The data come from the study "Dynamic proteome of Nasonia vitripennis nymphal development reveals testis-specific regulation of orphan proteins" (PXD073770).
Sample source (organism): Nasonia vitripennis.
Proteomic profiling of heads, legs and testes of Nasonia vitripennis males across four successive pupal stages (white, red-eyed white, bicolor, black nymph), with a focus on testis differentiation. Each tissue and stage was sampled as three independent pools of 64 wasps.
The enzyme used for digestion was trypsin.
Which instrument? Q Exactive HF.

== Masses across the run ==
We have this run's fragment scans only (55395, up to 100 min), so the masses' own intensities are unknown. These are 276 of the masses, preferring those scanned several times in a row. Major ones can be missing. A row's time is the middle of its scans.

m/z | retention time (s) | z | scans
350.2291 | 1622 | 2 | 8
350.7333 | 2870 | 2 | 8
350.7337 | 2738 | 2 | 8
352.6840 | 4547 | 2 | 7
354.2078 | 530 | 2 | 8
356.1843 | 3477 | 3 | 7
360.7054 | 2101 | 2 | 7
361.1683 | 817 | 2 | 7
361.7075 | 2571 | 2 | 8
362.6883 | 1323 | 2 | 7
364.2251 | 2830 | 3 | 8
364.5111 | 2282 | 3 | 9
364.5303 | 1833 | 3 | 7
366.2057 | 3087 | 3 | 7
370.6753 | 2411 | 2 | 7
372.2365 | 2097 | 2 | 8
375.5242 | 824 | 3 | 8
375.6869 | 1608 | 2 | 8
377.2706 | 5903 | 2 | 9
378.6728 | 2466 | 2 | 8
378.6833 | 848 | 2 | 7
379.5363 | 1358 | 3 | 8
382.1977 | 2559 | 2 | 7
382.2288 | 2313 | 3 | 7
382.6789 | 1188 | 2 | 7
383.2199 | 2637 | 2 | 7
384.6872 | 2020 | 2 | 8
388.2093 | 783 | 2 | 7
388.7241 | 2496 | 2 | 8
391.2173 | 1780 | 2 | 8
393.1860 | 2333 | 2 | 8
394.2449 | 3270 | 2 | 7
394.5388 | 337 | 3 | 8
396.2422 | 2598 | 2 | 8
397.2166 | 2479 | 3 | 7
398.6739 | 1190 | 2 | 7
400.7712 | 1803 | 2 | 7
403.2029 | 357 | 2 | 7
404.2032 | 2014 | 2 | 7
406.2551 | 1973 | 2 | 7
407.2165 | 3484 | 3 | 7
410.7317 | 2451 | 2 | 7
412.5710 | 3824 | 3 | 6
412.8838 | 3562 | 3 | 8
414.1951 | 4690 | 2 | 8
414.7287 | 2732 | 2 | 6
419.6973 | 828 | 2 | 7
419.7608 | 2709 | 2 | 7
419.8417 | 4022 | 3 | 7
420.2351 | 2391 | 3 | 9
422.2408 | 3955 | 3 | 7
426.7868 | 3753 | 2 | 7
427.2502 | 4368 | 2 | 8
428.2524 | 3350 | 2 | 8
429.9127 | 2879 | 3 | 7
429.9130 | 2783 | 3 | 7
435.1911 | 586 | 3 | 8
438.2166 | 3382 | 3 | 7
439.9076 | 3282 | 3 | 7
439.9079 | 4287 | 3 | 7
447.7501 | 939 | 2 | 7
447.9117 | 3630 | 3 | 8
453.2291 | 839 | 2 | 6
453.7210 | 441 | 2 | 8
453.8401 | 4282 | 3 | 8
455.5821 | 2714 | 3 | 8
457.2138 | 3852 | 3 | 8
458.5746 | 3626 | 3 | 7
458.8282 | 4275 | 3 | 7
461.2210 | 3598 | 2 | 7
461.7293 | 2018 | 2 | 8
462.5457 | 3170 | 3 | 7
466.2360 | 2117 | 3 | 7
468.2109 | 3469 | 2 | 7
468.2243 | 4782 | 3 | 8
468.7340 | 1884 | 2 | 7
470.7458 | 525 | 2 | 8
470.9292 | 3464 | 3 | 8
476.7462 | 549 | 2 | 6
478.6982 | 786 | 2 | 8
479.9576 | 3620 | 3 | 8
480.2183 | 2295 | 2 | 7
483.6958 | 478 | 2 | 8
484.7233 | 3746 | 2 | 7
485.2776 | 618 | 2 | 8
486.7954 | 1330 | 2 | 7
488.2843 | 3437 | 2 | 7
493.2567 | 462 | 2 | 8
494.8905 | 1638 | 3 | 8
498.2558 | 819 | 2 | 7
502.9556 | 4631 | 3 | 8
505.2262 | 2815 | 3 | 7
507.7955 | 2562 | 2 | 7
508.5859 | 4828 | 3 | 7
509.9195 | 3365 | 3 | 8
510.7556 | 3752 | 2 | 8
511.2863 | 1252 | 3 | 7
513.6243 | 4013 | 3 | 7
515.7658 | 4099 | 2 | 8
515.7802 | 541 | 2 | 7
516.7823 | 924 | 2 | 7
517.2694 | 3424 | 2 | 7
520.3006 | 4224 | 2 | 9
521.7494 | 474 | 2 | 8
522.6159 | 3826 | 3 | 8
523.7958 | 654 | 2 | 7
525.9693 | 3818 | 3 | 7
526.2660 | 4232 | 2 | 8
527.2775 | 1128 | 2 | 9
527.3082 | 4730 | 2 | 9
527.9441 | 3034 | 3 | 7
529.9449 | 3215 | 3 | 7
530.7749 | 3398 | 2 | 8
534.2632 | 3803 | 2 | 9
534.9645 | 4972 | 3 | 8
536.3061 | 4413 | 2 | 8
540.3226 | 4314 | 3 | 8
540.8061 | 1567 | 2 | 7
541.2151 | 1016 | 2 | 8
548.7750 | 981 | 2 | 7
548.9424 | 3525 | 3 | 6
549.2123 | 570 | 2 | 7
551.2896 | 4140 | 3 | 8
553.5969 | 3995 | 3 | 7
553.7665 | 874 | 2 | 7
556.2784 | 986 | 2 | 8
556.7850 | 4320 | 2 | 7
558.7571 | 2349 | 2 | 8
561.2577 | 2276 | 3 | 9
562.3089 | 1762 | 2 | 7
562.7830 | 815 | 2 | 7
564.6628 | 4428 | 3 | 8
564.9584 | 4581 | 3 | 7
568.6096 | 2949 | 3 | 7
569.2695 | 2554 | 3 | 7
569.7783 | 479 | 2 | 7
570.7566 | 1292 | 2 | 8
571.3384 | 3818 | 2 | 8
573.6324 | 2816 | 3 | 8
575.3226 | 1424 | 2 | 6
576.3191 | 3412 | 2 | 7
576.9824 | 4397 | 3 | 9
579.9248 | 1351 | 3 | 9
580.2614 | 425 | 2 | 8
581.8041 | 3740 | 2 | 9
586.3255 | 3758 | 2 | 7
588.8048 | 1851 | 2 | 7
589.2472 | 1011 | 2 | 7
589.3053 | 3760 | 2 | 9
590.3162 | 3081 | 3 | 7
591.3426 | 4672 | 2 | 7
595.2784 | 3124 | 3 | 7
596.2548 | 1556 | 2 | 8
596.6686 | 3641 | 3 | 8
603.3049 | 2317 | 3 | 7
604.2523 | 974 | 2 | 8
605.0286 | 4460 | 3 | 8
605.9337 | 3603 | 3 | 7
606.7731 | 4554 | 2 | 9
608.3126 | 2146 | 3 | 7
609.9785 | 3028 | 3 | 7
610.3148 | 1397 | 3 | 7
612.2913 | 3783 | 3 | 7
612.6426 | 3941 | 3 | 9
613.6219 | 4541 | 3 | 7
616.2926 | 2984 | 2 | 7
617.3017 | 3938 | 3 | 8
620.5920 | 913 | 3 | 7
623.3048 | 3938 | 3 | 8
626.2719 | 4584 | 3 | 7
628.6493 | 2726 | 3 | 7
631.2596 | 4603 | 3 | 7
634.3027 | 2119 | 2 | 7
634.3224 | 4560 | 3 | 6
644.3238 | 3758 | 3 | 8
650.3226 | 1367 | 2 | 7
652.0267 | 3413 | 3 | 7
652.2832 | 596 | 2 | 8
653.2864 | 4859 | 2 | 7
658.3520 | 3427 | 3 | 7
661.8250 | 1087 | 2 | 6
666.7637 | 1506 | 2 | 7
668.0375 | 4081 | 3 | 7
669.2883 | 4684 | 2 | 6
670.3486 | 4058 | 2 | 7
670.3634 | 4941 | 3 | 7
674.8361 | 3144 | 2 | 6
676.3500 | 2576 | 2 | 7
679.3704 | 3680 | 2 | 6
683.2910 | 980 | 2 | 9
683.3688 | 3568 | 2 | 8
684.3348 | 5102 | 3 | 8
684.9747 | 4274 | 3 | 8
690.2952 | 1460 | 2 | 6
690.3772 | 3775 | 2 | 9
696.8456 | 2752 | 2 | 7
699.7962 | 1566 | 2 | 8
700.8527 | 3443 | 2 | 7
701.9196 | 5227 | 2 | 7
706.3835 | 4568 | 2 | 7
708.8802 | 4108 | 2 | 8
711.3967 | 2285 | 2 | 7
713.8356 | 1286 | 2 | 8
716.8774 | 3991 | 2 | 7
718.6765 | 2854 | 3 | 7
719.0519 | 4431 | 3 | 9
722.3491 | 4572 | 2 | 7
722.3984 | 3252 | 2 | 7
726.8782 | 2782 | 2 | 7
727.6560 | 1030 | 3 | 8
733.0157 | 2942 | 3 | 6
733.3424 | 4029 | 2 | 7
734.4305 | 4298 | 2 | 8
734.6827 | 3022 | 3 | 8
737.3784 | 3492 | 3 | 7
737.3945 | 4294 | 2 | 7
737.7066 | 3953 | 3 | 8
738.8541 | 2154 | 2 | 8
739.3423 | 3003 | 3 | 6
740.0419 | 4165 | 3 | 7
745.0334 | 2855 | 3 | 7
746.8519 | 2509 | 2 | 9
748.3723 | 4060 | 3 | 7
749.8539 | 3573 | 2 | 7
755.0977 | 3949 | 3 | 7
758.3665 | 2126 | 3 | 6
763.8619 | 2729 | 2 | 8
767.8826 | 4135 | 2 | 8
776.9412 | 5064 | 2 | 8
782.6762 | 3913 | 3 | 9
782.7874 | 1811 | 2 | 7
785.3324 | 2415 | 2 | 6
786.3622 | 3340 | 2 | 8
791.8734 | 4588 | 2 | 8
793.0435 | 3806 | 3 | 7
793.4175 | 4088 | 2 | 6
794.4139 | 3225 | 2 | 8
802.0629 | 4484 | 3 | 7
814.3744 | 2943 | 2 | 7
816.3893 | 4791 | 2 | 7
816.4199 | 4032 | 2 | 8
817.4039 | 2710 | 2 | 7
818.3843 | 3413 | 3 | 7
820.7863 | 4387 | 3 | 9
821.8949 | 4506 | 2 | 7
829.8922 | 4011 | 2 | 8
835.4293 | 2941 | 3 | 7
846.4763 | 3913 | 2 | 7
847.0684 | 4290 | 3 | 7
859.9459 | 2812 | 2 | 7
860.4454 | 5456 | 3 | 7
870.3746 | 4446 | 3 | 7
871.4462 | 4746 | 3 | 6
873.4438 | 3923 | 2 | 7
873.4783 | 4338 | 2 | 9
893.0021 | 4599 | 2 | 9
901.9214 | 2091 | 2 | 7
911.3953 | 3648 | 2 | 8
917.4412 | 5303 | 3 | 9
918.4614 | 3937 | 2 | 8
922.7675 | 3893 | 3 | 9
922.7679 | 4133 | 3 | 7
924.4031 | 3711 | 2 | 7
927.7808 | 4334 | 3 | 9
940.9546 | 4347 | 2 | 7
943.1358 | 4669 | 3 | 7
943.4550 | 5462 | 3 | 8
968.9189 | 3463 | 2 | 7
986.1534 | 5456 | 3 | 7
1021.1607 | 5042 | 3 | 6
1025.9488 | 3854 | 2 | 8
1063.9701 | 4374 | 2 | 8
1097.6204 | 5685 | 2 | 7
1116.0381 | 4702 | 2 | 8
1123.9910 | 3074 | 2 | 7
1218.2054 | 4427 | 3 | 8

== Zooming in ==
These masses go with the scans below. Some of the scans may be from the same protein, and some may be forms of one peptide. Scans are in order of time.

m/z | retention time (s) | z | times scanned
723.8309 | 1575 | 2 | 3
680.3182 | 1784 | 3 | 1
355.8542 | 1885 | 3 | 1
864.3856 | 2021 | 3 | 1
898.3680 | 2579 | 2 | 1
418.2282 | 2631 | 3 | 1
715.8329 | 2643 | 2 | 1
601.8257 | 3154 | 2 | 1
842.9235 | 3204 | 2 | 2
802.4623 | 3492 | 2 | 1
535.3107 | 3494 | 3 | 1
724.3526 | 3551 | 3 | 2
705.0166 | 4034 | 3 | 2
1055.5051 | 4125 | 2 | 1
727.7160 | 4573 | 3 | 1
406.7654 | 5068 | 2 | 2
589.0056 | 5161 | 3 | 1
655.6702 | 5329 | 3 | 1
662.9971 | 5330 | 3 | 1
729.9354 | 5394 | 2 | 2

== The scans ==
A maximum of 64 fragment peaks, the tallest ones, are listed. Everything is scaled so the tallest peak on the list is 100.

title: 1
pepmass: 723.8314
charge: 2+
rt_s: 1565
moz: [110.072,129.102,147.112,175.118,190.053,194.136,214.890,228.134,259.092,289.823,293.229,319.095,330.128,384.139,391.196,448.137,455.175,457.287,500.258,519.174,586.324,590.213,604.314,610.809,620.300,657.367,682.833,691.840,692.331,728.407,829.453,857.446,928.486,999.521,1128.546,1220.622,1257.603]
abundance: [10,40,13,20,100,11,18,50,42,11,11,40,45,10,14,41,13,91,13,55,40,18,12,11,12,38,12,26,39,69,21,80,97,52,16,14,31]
Labelled peaks: y(1) +R at 175.118, y(4) +PGK at 457.287, y(5) +E at 586.324, y(6) +A at 657.367, y(7) +A at 728.407, y(8) +E at 857.446, y(9) +A at 928.486, y(10) +A at 999.521, y(10)++ at 500.258, y(12) +EE at 1257.603, b(1) +[Acetyl]-M[Oxidation] at 190.053, b(2) +E at 319.095, b(3) +E at 448.137, b(4) +A at 519.174, b(5) +A at 590.213, y(12)-H2O++ at 620.300, b(3)-CH4SO at 384.139, b(4)-CH4SO at 455.175, internal-EE at 259.092, internal-EEA at 330.128
Assignment: [Acetyl]-M[Oxidation]EEAAEAAEPGKR [almost certain]
Source protein: Uncharacterized protein (A0A7M7LJE6)

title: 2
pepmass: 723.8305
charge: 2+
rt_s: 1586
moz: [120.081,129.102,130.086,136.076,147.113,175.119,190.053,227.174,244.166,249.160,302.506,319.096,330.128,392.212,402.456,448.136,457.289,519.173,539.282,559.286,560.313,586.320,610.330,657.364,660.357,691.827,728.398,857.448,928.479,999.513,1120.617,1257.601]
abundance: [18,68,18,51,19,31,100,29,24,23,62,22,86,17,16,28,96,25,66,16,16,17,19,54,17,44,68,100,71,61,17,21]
Same precursor as scan 1 and at about the same time. The peaks in common include scan 1's y(4), y(5), y(6), y(7), y(8), y(9), y(10) and y(12).
Labelled peaks: y(1) +R at 175.119, y(4) +PGK at 457.289, y(5) +E at 586.320, y(6) +A at 657.364, y(7) +A at 728.398, y(8) +E at 857.448, y(9) +A at 928.479, y(10) +A at 999.513, y(12) +EE at 1257.601, b(1) +[Acetyl]-M[Oxidation] at 190.053, b(2) +E at 319.096, b(3) +E at 448.136, b(4) +A at 519.173, parent-CH4SO++ at 691.827, internal-EEA at 330.128
Assignment: [Acetyl]-M[Oxidation]EEAAEAAEPGKR [almost certain]
Source protein: Uncharacterized protein (A0A7M7LJE6)

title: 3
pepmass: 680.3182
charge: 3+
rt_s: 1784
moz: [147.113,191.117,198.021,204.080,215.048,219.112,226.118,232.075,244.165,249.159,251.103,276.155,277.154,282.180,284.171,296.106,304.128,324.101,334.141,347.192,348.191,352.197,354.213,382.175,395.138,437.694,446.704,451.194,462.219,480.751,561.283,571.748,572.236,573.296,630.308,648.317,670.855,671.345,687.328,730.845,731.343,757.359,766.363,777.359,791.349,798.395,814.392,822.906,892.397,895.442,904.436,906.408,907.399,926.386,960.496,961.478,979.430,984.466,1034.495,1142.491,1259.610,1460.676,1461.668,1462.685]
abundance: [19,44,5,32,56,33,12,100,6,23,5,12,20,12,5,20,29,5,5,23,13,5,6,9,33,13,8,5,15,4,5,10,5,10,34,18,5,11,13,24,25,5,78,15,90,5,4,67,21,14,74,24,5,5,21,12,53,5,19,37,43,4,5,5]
Labelled peaks: y(1) +K at 147.113, y(2) +E at 276.155, y(3) +A at 347.192, y(4) +D at 462.219, y(5) +V at 561.283, y(6) +S at 648.317, y(7) +E at 777.359, y(8) +E at 906.408, y(9) +K at 1034.495, y(11) +PQ at 1259.610, y(11)++ at 630.308, y(12)++ +N at 687.328, y(13) +S at 1460.676, y(13)++ at 730.845, y(14)++ +A at 766.363, y(15)++ +L at 822.906, y(16)++ +Y at 904.436, b(2) +AC[Carbamidomethyl] at 232.075, b(3) +Y at 395.138, y(14)-H2O++ at 757.359, y(15)-NH3++ at 814.392, a(2) at 204.080, internal-PQ at 226.118, internal-YL-CO at 249.159, internal-YL at 277.154, internal-C[Carbamidomethyl]Y-CO at 296.106, internal-C[Carbamidomethyl]Y at 324.101, internal-YLA at 348.191, internal-PQK at 354.213, y(13)++ isotope at 731.343, y(13) isotope at 1461.668
Assignment: AC[Carbamidomethyl]YLASNPQKEESVDAEK [almost certain]
Source protein: Uncharacterized protein (A0A7M7QCR8)
Probable co-eluting peptide: AFYSTPSC[Carbamidomethyl]YHK (2+), giving b(2) at 219.112, y(2) at 284.171, b(3) at 382.175, y(6) at 791.349, y(7) at 892.397, y(8) at 979.430, y(9) at 1142.491

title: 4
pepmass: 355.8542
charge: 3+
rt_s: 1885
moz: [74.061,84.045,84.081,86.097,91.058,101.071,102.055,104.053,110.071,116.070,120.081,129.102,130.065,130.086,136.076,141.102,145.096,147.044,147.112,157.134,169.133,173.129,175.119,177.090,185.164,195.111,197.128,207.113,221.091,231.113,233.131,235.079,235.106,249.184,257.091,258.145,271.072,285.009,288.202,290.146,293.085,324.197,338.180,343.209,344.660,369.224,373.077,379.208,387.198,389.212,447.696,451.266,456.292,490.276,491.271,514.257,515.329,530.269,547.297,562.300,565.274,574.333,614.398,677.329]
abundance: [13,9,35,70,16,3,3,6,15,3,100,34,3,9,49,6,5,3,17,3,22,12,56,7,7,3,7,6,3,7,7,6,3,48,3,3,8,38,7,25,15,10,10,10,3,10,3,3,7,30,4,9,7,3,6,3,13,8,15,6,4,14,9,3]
Labelled peaks: y(1) +R at 175.119, y(2) +D at 290.146, y(3) +V at 389.212, y(3)++ at 195.111, b(5) at 530.269, b(6) +F at 677.329, Imm-T at 74.061, Imm-K-NH3 at 84.081, Imm-F at 120.081
Assignment: KWTGGFVDR [highly likely]
Source protein: Uncharacterized protein (A0A7M7LJE6)

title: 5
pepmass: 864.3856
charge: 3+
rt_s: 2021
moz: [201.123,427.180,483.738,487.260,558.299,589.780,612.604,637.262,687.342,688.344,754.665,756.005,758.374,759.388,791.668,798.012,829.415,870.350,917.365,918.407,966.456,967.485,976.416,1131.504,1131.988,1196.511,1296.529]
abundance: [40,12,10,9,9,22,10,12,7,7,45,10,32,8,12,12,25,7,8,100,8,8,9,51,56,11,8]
Labelled peaks: y(5) at 487.260, y(6) +A at 558.299, y(7) +E at 687.342, y(8) +A at 758.374, y(9) +A at 829.415, y(10)++ +H at 483.738, y(12)++ +PD at 589.780, y(17)++ at 918.407, y(21)++ at 1131.504, y(21)+++ at 754.665, b(2) +SI at 201.123, internal-PVDD at 427.180
Assignment: SIEPVDDPRDC[Carbamidomethyl]EPDHAAEAPSGAR [highly likely]
Source protein: Uncharacterized protein (A0A7M7LJE6)

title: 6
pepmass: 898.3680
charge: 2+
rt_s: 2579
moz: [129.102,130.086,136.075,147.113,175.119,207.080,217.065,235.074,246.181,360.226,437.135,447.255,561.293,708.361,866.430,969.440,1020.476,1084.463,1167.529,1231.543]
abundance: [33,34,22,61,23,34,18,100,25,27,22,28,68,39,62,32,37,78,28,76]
Labelled peaks: y(1) +K at 147.113, y(2) +V at 246.181, y(3) +N at 360.226, y(4) +S at 447.255, y(5) +N at 561.293, y(6) +F at 708.361, y(8) +NM[Oxidation] at 969.440, y(9) +D at 1084.463, y(10) +F at 1231.543, b(2) +M[Oxidation]S at 235.074, b(4) +SD at 437.135, y(1)-H2O at 129.102, y(1)-NH3 at 130.086, y(9)-CH4SO at 1020.476, b(2)-H2O at 217.065, a(2) at 207.080
Assignment: M[Oxidation]SSDQFDNM[Oxidation]FNSNVK [almost certain]
Source protein: Eukaryotic translation initiation factor 3 subunit F (A0A7M6UMU5)

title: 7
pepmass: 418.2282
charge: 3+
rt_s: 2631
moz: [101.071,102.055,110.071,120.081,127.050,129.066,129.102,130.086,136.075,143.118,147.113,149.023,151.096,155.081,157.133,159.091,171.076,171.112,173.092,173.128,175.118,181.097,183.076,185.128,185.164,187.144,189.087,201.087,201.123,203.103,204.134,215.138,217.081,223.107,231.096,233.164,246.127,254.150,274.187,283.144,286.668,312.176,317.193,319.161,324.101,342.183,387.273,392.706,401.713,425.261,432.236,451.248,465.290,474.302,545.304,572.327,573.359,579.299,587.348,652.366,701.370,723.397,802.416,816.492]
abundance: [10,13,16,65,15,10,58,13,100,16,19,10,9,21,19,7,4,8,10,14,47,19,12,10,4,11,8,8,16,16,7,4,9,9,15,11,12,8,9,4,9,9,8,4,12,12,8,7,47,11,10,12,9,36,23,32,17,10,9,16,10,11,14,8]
Labelled peaks: y(1) +R at 175.118, y(2) +V at 274.187, y(3) +L at 387.273, y(4) +S at 474.302, y(7) +DKV at 816.492, y(8)++ +I at 465.290, y(9)++ +C[Carbamidomethyl] at 545.304, b(2) +YC[Carbamidomethyl] at 324.101, Imm-Y at 136.075
Assignment: YC[Carbamidomethyl]IDKVSLVR [almost certain]
Source protein: Uncharacterized protein (A0A7M7LJE6)

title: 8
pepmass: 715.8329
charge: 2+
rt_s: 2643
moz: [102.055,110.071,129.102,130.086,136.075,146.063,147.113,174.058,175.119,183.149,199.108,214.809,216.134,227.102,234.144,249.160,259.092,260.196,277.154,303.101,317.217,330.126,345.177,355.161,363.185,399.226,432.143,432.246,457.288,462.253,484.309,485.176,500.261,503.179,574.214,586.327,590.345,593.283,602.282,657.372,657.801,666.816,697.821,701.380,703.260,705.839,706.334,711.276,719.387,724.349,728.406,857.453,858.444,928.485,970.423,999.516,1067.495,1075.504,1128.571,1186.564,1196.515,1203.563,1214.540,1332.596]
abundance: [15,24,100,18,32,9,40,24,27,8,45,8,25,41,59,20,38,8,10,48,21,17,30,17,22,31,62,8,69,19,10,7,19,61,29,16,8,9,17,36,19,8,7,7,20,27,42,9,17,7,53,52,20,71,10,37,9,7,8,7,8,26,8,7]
Compared with scan 2, this peptide measures about 16.00 Da lighter. Shared peaks include that scan's y(1), y(4), y(5), y(6), y(7), y(8), y(9) and y(10). Shifted by that mass: that scan's b(1) to 174.058, b(2) to 303.101, b(3) to 432.143, b(4) to 503.179.
Labelled peaks: y(1) +R at 175.119, y(4) +PGK at 457.288, y(5) +E at 586.327, y(6) +A at 657.372, y(7) +A at 728.406, y(8) +E at 857.453, y(9) +A at 928.485, y(10) +A at 999.516, y(10)++ at 500.261, y(11) +E at 1128.571, b(1) +[Acetyl]-M at 174.058, b(2) +E at 303.101, b(3) +E at 432.143, b(4) +A at 503.179, b(5) +A at 574.214, b(6) +E at 703.260, b(4)-H2O at 485.176, a(1) at 146.063, internal-EP-CO at 199.108, internal-EP at 227.102, internal-EE at 259.092, internal-EEA at 330.126, internal-AEPG at 355.161, Imm-E at 102.055
Assignment: [Acetyl]-MEEAAEAAEPGKR [almost certain]
Source protein: Uncharacterized protein (A0A7M7LJE6)

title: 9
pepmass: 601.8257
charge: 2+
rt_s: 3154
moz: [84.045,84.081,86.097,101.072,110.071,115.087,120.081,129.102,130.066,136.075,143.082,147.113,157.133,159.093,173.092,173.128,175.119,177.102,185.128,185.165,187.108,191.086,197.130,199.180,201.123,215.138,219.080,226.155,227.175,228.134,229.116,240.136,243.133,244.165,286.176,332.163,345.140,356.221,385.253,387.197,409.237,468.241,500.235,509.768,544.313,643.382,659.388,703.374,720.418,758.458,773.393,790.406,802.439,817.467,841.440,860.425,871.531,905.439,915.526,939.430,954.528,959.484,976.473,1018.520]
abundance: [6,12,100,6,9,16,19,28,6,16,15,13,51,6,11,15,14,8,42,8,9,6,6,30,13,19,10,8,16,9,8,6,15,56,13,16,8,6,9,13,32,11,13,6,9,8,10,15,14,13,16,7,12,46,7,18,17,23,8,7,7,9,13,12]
Labelled peaks: y(1) +K at 147.113, y(2) +P at 244.165, y(5) +NSV at 544.313, y(6) +V at 643.382, y(7) +M[Oxidation] at 790.406, y(8) +D at 905.439, y(9) +L at 1018.520, y(9)++ at 509.768, b(2) +AL at 185.128, b(7) at 773.393, b(8) +S at 860.425, b(9) +V at 959.484, y(1)-H2O at 129.102, y(2)-H2O at 226.155, y(7)-NH3++ at 387.197, y(8)-CH4SO at 841.440, y(9)-CH4SO at 954.528, a(2) at 157.133, Imm-K-NH3 at 84.081, Imm-L/I at 86.097
Assignment: ALLDM[Oxidation]VNSVPK [almost certain]
Source protein: Eukaryotic translation initiation factor 3 subunit F (A0A7M6UMU5)
Probable co-eluting peptide: AASDIAMTDLPPTHPIR (3+), giving b(2) at 143.082, y(1) at 175.119, b(4) at 345.140, y(3) at 385.253, y(6) at 720.418, y(7) at 817.467

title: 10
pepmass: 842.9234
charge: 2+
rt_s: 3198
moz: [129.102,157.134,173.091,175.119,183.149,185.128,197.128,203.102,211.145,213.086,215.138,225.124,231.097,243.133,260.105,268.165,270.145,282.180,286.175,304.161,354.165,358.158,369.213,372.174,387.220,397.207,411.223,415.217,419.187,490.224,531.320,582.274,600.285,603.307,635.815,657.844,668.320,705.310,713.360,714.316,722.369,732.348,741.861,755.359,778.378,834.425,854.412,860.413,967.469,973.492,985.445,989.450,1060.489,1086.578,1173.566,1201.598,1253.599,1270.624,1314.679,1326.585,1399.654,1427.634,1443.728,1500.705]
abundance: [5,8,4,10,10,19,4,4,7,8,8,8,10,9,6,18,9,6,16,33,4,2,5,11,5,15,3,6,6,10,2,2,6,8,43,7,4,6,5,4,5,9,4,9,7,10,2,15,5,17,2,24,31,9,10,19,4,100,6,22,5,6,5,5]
Labelled peaks: y(1) +R at 175.119, y(2) +E at 304.161, y(3) +D at 419.187, y(4) +A at 490.224, y(5) +I at 603.307, y(6) +E at 732.348, y(7) +Q at 860.413, y(8) +E at 989.450, y(9) +A at 1060.489, y(10) +L at 1173.566, y(11) +P at 1270.624, y(11)++ at 635.815, y(12) +E at 1399.654, y(13) +T at 1500.705, b(2) +LA at 185.128, b(3) +T at 286.175, b(4) +E at 415.217, y(11)-NH3 at 1253.599, y(13)-H2O++ at 741.861, b(3)-H2O at 268.165, b(4)-H2O at 397.207, a(2) at 157.134, a(4) at 387.220, internal-AT at 173.091, internal-PL-CO at 183.149, internal-TE-CO at 203.102, internal-PL at 211.145, internal-TE-H2O at 213.086, internal-EI-CO at 215.138, internal-EI-H2O at 225.124, internal-TE at 231.097, internal-EI at 243.133, internal-PLA at 282.180, internal-EPLA at 411.223, internal-PLAEQE at 668.320
Assignment: LATEPLAEQEIADER [almost certain]
Source protein: Uncharacterized protein (A0A7M7LJE6)

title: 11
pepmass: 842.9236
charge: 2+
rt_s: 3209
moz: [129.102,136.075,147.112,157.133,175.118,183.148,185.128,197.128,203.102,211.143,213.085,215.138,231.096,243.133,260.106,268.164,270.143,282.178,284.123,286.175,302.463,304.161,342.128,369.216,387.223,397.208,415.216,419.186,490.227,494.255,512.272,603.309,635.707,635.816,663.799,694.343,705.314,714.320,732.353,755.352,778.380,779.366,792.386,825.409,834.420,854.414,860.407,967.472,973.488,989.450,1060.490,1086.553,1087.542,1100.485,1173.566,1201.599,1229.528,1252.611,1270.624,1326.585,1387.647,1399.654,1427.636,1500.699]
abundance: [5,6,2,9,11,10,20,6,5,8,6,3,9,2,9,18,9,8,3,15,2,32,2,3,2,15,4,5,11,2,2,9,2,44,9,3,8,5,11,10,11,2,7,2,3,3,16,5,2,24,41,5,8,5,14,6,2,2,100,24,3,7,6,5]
Same precursor as scan 10 and at about the same time. Shared peaks include scan 10's y(7), y(8), y(9), y(10), y(11), y(11)++, y(12) and y(13).
Labelled peaks: y(1) +R at 175.118, y(2) +E at 304.161, y(3) +D at 419.186, y(4) +A at 490.227, y(5) +I at 603.309, y(6) +E at 732.353, y(7) +Q at 860.407, y(8) +E at 989.450, y(9) +A at 1060.490, y(10) +L at 1173.566, y(11) +P at 1270.624, y(11)++ at 635.816, y(12) +E at 1399.654, y(13) +T at 1500.699, b(2) +LA at 185.128, b(3) +T at 286.175, b(4) +E at 415.216, b(5) +P at 512.272, y(11)-H2O at 1252.611, b(3)-H2O at 268.164, b(4)-H2O at 397.208, b(5)-H2O at 494.255, a(2) at 157.133, a(4) at 387.223, parent-NH3++ at 834.420, internal-PL-CO at 183.148, internal-TE-CO at 203.102, internal-PL at 211.143, internal-TE-H2O at 213.085, internal-EI-CO at 215.138, internal-TE at 231.096, internal-EI at 243.133, internal-PLA at 282.178
Assignment: LATEPLAEQEIADER [almost certain]
Source protein: Uncharacterized protein (A0A7M7LJE6)

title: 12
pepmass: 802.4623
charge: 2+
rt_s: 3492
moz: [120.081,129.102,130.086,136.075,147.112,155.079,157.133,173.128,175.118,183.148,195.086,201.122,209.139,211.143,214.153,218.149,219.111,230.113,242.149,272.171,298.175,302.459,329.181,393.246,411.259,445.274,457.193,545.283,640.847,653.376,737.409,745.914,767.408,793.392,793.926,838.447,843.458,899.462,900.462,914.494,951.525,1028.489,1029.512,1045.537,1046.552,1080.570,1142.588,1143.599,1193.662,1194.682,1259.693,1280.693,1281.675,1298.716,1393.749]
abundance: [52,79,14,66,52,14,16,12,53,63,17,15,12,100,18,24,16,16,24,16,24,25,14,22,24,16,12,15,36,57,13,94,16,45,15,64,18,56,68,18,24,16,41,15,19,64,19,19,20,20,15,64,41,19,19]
Labelled peaks: y(1) +K at 147.112, y(2) +A at 218.149, y(4) +VQ at 445.274, y(7) +NHA at 767.408, y(8) +A at 838.447, y(9) +L at 951.525, y(10) +E at 1080.570, y(11) +I at 1193.662, y(12) +S at 1280.693, y(12)++ at 640.847, y(14)++ +PL at 745.914, b(2) +LP at 211.143, b(4) +LS at 411.259, b(6) +IE at 653.376, y(1)-H2O at 129.102, y(1)-NH3 at 130.086, y(2)-NH3 at 201.122, y(3)-NH3 at 329.181, y(14)-NH3++ at 737.409, b(4)-H2O at 393.246, a(2) at 183.148, internal-PLS at 298.175
Assignment: LPLSIELANHAVQAK [almost certain]
Source protein: Uncharacterized protein (A0A7M7LJE6)

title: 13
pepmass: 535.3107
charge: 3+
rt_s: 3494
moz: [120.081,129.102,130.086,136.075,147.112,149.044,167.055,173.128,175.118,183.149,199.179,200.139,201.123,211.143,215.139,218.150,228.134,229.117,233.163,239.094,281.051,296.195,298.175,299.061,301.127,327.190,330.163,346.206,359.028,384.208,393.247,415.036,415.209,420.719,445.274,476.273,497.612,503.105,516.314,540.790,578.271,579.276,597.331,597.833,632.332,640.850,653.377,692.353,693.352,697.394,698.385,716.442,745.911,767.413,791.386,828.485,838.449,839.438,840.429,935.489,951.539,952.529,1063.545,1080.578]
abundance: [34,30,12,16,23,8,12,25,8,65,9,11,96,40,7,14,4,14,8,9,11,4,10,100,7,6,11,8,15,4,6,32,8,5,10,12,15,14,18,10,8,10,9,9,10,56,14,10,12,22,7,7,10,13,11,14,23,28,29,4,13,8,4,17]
The same neutral mass as scan 12, at another charge and at about the same time. Recurring here: that scan's y(1), y(2), y(4), y(7), y(8), y(10), y(12)++ and y(14)++.
Labelled peaks: y(1) +K at 147.112, y(2) +A at 218.150, y(3) +Q at 346.206, y(4) +V at 445.274, y(5) +A at 516.314, y(6)++ +H at 327.190, y(7) +N at 767.413, y(7)++ at 384.208, y(8) +A at 838.449, y(9)++ +L at 476.273, y(10) +E at 1080.578, y(10)++ at 540.790, y(11)++ +I at 597.331, y(12)++ +S at 640.850, y(13)++ +L at 697.394, y(14)++ +P at 745.911, y(14)+++ at 497.612, b(2) +LP at 211.143, b(6) at 653.377, b(9) +LAN at 951.539, y(1)-H2O at 129.102, y(1)-NH3 at 130.086, y(2)-H2O at 200.139, y(2)-NH3 at 201.123, y(10)-NH3 at 1063.545, y(12)-NH3++ at 632.332, b(4)-H2O at 393.247, a(2) at 183.149, internal-VQ at 228.134, internal-PLS at 298.175, internal-SIE at 330.163, y(11)++ isotope at 597.833
Assignment: LPLSIELANHAVQAK [almost certain]
Source protein: Uncharacterized protein (A0A7M7LJE6)

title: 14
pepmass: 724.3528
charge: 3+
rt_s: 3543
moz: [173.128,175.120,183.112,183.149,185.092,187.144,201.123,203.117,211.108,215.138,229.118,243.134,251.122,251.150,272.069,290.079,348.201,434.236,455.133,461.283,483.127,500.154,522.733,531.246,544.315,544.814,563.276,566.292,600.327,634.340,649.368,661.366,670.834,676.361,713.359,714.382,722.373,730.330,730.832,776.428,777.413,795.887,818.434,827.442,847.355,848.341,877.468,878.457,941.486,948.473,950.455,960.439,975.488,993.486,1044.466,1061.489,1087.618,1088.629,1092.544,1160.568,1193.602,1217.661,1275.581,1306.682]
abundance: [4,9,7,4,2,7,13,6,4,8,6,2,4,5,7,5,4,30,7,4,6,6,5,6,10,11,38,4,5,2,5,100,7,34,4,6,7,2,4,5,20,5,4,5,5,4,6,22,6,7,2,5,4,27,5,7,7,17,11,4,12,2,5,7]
Labelled peaks: y(1) +R at 175.120, y(4) +GTT at 434.236, y(5) +E at 563.276, y(6) +L at 676.361, y(7) +T at 777.413, y(8) +T at 878.457, y(9) +D at 993.486, y(10) +V at 1092.544, y(11) +T at 1193.602, y(12) +L at 1306.682, y(13)++ +H at 722.373, y(15)++ +PI at 827.442, y(17)++ +NN at 941.486, b(2) +EC[Carbamidomethyl] at 290.079, y(15)-H2O++ at 818.434, b(2)-H2O at 272.069, b(4)-H2O at 500.154, b(7)-H2O at 847.355, b(7)-NH3 at 848.341, b(8)-H2O at 960.439, b(9)-H2O at 1061.489, b(9)-H2O++ at 531.246, b(11)-H2O at 1275.581, b(14)-H2O++ at 795.887, internal-TV-CO at 173.128, internal-TV-H2O at 183.112, internal-LT-CO at 187.144, internal-TV at 201.123, internal-LT at 215.138, internal-LE at 243.134, internal-IH at 251.150, internal-PIH at 348.201
Assignment: EC[Carbamidomethyl]NNPIHLTVDTTLEGTTR [almost certain]
Source protein: Eukaryotic translation initiation factor 3 subunit F (A0A7M6UMU5)

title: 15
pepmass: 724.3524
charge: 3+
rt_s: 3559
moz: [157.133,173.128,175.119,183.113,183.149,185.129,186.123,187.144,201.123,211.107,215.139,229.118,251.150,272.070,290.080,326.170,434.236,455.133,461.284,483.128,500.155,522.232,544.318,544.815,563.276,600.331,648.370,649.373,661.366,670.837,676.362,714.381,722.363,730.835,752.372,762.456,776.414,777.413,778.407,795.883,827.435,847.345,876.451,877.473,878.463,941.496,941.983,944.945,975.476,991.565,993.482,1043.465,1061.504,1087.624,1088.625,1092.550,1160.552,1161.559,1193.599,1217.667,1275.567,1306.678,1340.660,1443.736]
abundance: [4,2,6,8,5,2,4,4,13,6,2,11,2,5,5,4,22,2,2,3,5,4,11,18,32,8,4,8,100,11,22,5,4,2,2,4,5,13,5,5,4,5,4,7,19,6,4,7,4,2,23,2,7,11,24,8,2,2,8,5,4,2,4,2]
Same precursor as scan 14 and at about the same time. The peaks in common include that scan's y(8), y(9), y(10), y(11), y(12), y(13)++, y(15)++ and y(17)++.
Labelled peaks: y(1) +R at 175.119, y(4) +GTT at 434.236, y(5) +E at 563.276, y(6) +L at 676.362, y(7) +T at 777.413, y(8) +T at 878.463, y(9) +D at 993.482, y(10) +V at 1092.550, y(11) +T at 1193.599, y(12) +L at 1306.678, y(13) +H at 1443.736, y(13)++ at 722.363, y(15)++ +PI at 827.435, y(17)++ +NN at 941.496, b(2) +EC[Carbamidomethyl] at 290.080, y(9)-H2O at 975.476, b(2)-H2O at 272.070, b(4)-H2O at 500.155, b(7)-H2O at 847.345, b(10)-H2O at 1160.552, b(11)-H2O at 1275.567, b(14)-H2O++ at 795.883, internal-PIHL at 461.284, b(10)-H2O isotope at 1161.559
Assignment: EC[Carbamidomethyl]NNPIHLTVDTTLEGTTR [almost certain]
Source protein: Eukaryotic translation initiation factor 3 subunit F (A0A7M6UMU5)

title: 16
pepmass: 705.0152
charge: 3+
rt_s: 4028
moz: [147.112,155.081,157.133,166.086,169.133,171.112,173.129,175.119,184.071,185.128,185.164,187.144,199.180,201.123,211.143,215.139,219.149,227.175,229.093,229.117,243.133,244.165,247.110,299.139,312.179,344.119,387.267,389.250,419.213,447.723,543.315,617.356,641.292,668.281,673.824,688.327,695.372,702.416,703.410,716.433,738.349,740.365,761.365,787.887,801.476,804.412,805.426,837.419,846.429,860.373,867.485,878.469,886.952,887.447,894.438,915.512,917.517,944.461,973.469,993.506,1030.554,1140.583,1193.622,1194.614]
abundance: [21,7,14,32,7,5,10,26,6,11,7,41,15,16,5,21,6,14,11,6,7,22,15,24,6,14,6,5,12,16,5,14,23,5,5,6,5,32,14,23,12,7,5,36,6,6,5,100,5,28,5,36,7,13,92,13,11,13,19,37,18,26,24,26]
Labelled peaks: y(1) +R at 175.119, y(2) +H at 312.179, y(5) +AEE at 641.292, y(6) +V at 740.365, y(7) +P at 837.419, y(7)++ at 419.213, y(8) +G at 894.438, y(8)++ at 447.723, y(9) +V at 993.506, y(10) +F at 1140.583, b(2) +VM[Oxidation] at 247.110, b(7) at 688.327, b(9) +GD at 860.373, b(10) +I at 973.469
Assignment: VM[Oxidation]AGALEGDIFVGPVAEEHR [almost certain]
Source protein: Uncharacterized protein (A0A7M7QCR8)

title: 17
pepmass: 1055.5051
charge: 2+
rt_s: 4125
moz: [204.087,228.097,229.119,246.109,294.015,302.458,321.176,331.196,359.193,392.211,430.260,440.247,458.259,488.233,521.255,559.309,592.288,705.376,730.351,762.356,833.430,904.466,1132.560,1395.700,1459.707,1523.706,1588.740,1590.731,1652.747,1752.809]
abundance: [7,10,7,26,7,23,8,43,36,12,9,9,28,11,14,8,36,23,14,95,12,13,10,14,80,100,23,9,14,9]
Labelled peaks: y(3) +SSK at 321.176, y(4) +A at 392.211, y(5) +E at 521.255, y(6) +A at 592.288, y(7) +I at 705.376, y(8) +Q at 833.430, y(9) +A at 904.466, y(14) at 1523.706, y(14)++ at 762.356, y(15) +E at 1652.747, b(3) +TSG at 246.109, b(4) +I at 359.193, b(5) +V at 458.259, y(14)-CH4SO at 1459.707, y(14)-CH4SO++ at 730.351, y(15)-CH4SO at 1588.740, b(3)-H2O at 228.097, b(5)-H2O at 440.247, a(4) at 331.196, internal-VE at 229.119
Assignment: TSGIVEPM[Oxidation]M[Oxidation]DLAQIAEASSK [almost certain]
Source protein: Eukaryotic translation initiation factor 3 subunit F (A0A7M6UMU5)

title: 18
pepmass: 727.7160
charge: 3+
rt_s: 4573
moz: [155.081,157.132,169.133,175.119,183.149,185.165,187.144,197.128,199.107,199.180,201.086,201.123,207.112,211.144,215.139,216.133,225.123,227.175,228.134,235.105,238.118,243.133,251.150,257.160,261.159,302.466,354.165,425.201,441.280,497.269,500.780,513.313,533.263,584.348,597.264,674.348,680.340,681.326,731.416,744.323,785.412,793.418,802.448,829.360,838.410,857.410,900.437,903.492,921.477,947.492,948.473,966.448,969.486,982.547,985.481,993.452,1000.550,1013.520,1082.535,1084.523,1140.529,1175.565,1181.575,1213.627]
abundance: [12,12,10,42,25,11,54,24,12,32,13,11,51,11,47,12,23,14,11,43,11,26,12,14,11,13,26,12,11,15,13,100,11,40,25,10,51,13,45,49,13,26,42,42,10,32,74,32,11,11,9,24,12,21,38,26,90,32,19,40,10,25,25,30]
Labelled peaks: y(1) +R at 175.119, y(5) at 513.313, y(5)++ at 257.160, y(6) +A at 584.348, y(7) +F at 731.416, y(8) +A at 802.448, y(9) +T at 903.492, y(10) +P at 1000.550, y(10)++ at 500.780, b(2) +YA at 235.105, b(10) at 1181.575, y(8)-NH3 at 785.412, y(10)-H2O at 982.547, b(12)-H2O++ at 681.326, a(2) at 207.112, internal-VKVN at 441.280
Assignment: YAYEDVKVNVPTAFAPLAGR [highly likely]
Source protein: Uncharacterized protein (A0A7M7LJE6)

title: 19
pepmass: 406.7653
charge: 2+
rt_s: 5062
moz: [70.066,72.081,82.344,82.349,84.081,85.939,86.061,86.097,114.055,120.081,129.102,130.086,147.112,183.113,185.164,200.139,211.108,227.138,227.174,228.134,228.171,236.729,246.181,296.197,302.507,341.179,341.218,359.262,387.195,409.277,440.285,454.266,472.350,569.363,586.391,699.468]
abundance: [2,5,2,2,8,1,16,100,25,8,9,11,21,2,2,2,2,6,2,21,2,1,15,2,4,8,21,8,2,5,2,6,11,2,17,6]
Labelled peaks: y(1) +K at 147.112, y(2) +V at 246.181, y(3) +L at 359.262, y(4) +L at 472.350, y(5) +N at 586.391, y(6) +L at 699.468, b(1) +[Acetyl]-A at 114.055, b(2) +L at 227.138, b(3) +N at 341.179, b(4) +L at 454.266, y(1)-H2O at 129.102, y(1)-NH3 at 130.086, y(2)-H2O at 228.171, y(5)-NH3 at 569.363, a(1) at 86.061, internal-LN-CO at 200.139, internal-LL at 227.174, internal-LN at 228.134, internal-LNL at 341.218, internal-NLLV at 440.285, Imm-V at 72.081, Imm-K-NH3 at 84.081, Imm-L/I at 86.097
Assignment: [Acetyl]-ALNLLVK [almost certain]
Source protein: Eukaryotic translation initiation factor 3 subunit F (A0A7M6UMU5)

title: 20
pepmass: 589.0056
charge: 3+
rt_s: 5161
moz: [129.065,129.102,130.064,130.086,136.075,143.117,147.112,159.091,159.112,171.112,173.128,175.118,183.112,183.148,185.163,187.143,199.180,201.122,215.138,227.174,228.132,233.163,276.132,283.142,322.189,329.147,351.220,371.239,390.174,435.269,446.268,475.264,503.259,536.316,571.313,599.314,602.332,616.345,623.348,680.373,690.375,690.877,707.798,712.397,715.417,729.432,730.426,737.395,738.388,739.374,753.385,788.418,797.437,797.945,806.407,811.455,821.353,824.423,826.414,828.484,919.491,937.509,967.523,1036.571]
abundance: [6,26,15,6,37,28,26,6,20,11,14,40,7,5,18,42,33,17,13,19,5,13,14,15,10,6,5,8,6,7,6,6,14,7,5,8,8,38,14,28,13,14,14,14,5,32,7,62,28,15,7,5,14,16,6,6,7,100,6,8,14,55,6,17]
Labelled peaks: y(1) +R at 175.118, y(2) +F at 322.189, y(3) +L at 435.269, y(4) +T at 536.316, y(5) +S at 623.348, y(6) +G at 680.373, y(7) +G at 737.395, y(8) +S at 824.423, y(9) +L at 937.509, y(10) +V at 1036.571, b(2) +IL at 227.174, b(5) +FQN at 616.345, b(6) +I at 729.432, b(7) +V at 828.484, y(8)-H2O at 806.407, y(9)-H2O at 919.491, b(5)-NH3 at 599.314, b(6)-NH3 at 712.397, a(2) at 199.180, internal-LS-CO at 173.128, internal-LS-H2O at 183.112, internal-TL-CO at 187.143, internal-LS at 201.122, internal-TL at 215.138, internal-NI at 228.132, internal-FQ at 276.132, internal-FQN at 390.174, internal-LFQN at 503.259
Assignment: ILFQNIVLSGGSTLFR [almost certain]
Source protein: Uncharacterized protein (A0A7M7QCR8)

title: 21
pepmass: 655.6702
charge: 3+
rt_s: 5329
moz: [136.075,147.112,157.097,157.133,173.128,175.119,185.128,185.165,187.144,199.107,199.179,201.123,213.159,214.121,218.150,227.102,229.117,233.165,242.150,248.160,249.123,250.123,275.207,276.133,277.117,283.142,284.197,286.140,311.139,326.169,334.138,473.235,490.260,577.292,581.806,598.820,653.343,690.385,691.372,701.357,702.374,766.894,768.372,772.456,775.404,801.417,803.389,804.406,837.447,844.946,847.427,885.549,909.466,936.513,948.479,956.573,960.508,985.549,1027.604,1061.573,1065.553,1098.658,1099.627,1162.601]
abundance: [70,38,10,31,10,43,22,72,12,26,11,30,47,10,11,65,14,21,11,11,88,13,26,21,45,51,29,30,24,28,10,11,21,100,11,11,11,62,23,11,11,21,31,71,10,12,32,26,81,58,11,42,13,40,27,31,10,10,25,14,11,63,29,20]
Labelled peaks: y(1) +R at 175.119, y(4) +SLD at 490.260, y(5) +S at 577.292, y(6) +L at 690.385, y(7) +F at 837.447, y(8) +V at 936.513, y(9) +E at 1065.553, y(10) +P at 1162.601, y(10)++ at 581.806, y(16)++ at 909.466, b(2) +FQ at 276.133, b(7) at 803.389, y(4)-NH3 at 473.235, internal-LDG at 286.140, internal-PEV at 326.169
Assignment: FQELDGIPEVFLSSLDR [almost certain]
Source protein: Uncharacterized protein (A0A7M7LJE6)

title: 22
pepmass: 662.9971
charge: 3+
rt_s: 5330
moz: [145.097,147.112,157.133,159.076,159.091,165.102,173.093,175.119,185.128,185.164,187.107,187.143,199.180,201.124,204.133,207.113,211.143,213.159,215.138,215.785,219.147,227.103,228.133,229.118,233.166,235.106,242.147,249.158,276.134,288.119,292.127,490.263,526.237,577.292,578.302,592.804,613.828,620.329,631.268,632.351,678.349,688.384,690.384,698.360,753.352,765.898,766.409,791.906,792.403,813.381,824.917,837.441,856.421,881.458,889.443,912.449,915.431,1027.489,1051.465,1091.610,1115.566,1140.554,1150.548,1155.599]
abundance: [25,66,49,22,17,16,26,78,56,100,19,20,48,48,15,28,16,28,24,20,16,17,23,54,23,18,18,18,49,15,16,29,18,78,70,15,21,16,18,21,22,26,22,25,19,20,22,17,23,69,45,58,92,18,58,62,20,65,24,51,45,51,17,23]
Against scan 21, this peptide measures about 21.98 Da heavier. The peaks in common include scan 21's b(2), y(1), y(4), y(5), y(6) and y(7). Shifted by that mass, divided by the ion's charge: scan 21's y(10)++ to 592.804.
Labelled peaks: y(1) +R at 175.119, y(4) +SLD at 490.263, y(5) +S at 577.292, y(6) +L at 690.384, y(7) +F at 837.441, y(10)++ +PE[Cation:Na]V at 592.804, y(14)++ at 791.906, y(15)++ +E at 856.421, b(2) +FQ at 276.134, b(9) at 1051.465, b(10) +V at 1150.548, y(14)++ isotope at 792.403
Assignment: FQELDGIPEVFLSSLDR + a sodium ion in place of a proton (+21.982 Da) (site open) [highly likely]
Source protein: Uncharacterized protein (A0A7M7LJE6)

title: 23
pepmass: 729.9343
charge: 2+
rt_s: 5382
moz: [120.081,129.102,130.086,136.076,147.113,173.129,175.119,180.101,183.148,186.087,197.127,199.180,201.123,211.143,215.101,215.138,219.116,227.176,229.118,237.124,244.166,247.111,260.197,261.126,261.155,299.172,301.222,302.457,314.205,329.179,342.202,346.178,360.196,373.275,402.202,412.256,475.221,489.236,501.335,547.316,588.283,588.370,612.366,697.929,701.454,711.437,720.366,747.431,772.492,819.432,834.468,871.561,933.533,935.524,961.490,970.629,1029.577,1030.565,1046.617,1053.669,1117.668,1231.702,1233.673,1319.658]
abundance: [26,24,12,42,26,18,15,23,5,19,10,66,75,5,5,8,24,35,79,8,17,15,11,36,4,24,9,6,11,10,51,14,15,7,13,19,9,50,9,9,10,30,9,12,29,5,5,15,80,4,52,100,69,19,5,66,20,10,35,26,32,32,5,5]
Labelled peaks: y(1) +K at 147.113, y(2) +I at 260.197, y(4) +QL at 501.335, y(5) +S at 588.370, y(6) +L at 701.454, y(7) +A at 772.492, y(8) +V at 871.561, y(9) +V at 970.629, y(10) +M[Oxidation] at 1117.668, b(2) +DL at 229.118, b(3) +L at 342.202, b(4) +M[Oxidation] at 489.236, y(1)-H2O at 129.102, y(1)-NH3 at 130.086, y(10)-CH4SO at 1053.669, a(2) at 201.123, a(3) at 314.205, parent-CH4SO++ at 697.929, internal-M[Oxidation]V-CO at 219.116, internal-M[Oxidation]V at 247.111, internal-LM[Oxidation] at 261.126, internal-LSQ at 329.179, internal-M[Oxidation]VV at 346.178, internal-LM[Oxidation]V at 360.196
Assignment: DLLM[Oxidation]VVALSQLIK [almost certain]
Source protein: Eukaryotic translation initiation factor 3 subunit F (A0A7M6UMU5)
Probable co-eluting peptide: LIGQIVSSITASLR (2+), giving y(1) at 175.119, b(2) at 227.176, b(4) at 412.256, y(5) at 547.316, b(7) at 711.437, y(7) at 747.431, y(8) at 834.468, y(9) at 933.533, y(10) at 1046.617, y(12) at 1231.702

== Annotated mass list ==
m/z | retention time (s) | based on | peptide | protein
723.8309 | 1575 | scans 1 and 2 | [Acetyl]-M[Oxidation]EEAAEAAEPGKR | Uncharacterized protein (A0A7M7LJE6)
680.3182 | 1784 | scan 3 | AC[Carbamidomethyl]YLASNPQKEESVDAEK | Uncharacterized protein (A0A7M7QCR8)
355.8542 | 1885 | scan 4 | KWTGGFVDR | Uncharacterized protein (A0A7M7LJE6)
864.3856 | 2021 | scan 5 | SIEPVDDPRDC[Carbamidomethyl]EPDHAAEAPSGAR | Uncharacterized protein (A0A7M7LJE6)
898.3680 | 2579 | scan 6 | M[Oxidation]SSDQFDNM[Oxidation]FNSNVK | Eukaryotic translation initiation factor 3 subunit F (A0A7M6UMU5)
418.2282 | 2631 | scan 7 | YC[Carbamidomethyl]IDKVSLVR | Uncharacterized protein (A0A7M7LJE6)
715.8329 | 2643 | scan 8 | [Acetyl]-MEEAAEAAEPGKR | Uncharacterized protein (A0A7M7LJE6)
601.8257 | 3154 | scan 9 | ALLDM[Oxidation]VNSVPK | Eukaryotic translation initiation factor 3 subunit F (A0A7M6UMU5)
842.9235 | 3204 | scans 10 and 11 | LATEPLAEQEIADER | Uncharacterized protein (A0A7M7LJE6)
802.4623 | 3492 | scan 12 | LPLSIELANHAVQAK | Uncharacterized protein (A0A7M7LJE6)
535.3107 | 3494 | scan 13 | LPLSIELANHAVQAK | Uncharacterized protein (A0A7M7LJE6)
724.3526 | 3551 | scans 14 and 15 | EC[Carbamidomethyl]NNPIHLTVDTTLEGTTR | Eukaryotic translation initiation factor 3 subunit F (A0A7M6UMU5)
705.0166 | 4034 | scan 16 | VM[Oxidation]AGALEGDIFVGPVAEEHR | Uncharacterized protein (A0A7M7QCR8)
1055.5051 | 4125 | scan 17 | TSGIVEPM[Oxidation]M[Oxidation]DLAQIAEASSK | Eukaryotic translation initiation factor 3 subunit F (A0A7M6UMU5)
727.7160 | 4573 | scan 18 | YAYEDVKVNVPTAFAPLAGR | Uncharacterized protein (A0A7M7LJE6)
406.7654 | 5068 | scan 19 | [Acetyl]-ALNLLVK | Eukaryotic translation initiation factor 3 subunit F (A0A7M6UMU5)
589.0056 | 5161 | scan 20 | ILFQNIVLSGGSTLFR | Uncharacterized protein (A0A7M7QCR8)
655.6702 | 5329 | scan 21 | FQELDGIPEVFLSSLDR | Uncharacterized protein (A0A7M7LJE6)
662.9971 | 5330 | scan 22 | FQELDGIPEVFLSSLDR and a sodium ion in place of a proton (+21.982 Da), position not fixed by the fragments | Uncharacterized protein (A0A7M7LJE6)
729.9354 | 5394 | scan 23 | DLLM[Oxidation]VVALSQLIK | Eukaryotic translation initiation factor 3 subunit F (A0A7M6UMU5)

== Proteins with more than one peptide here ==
- Scans 1, 2, 4, 5, 7, 8, 10, 11, 12, 13, 18, 21 and 22: 8 peptides of Uncharacterized protein (A0A7M7LJE6). These scans cover residues 1-13, 73-81, 205-221, 227-236, 262-285 and 291-340 of its 1796 residues.
- Scans 3, 16 and 20: 3 peptides of Uncharacterized protein (A0A7M7QCR8). These scans cover residues 59-78, 233-250 and 305-320 of its 388 residues.
- Scans 6, 9, 14, 15, 17, 19 and 23: 6 peptides of Eukaryotic translation initiation factor 3 subunit F (A0A7M6UMU5). These scans cover residues 2-8, 108-126, 180-199 and 228-266 of its 281 residues.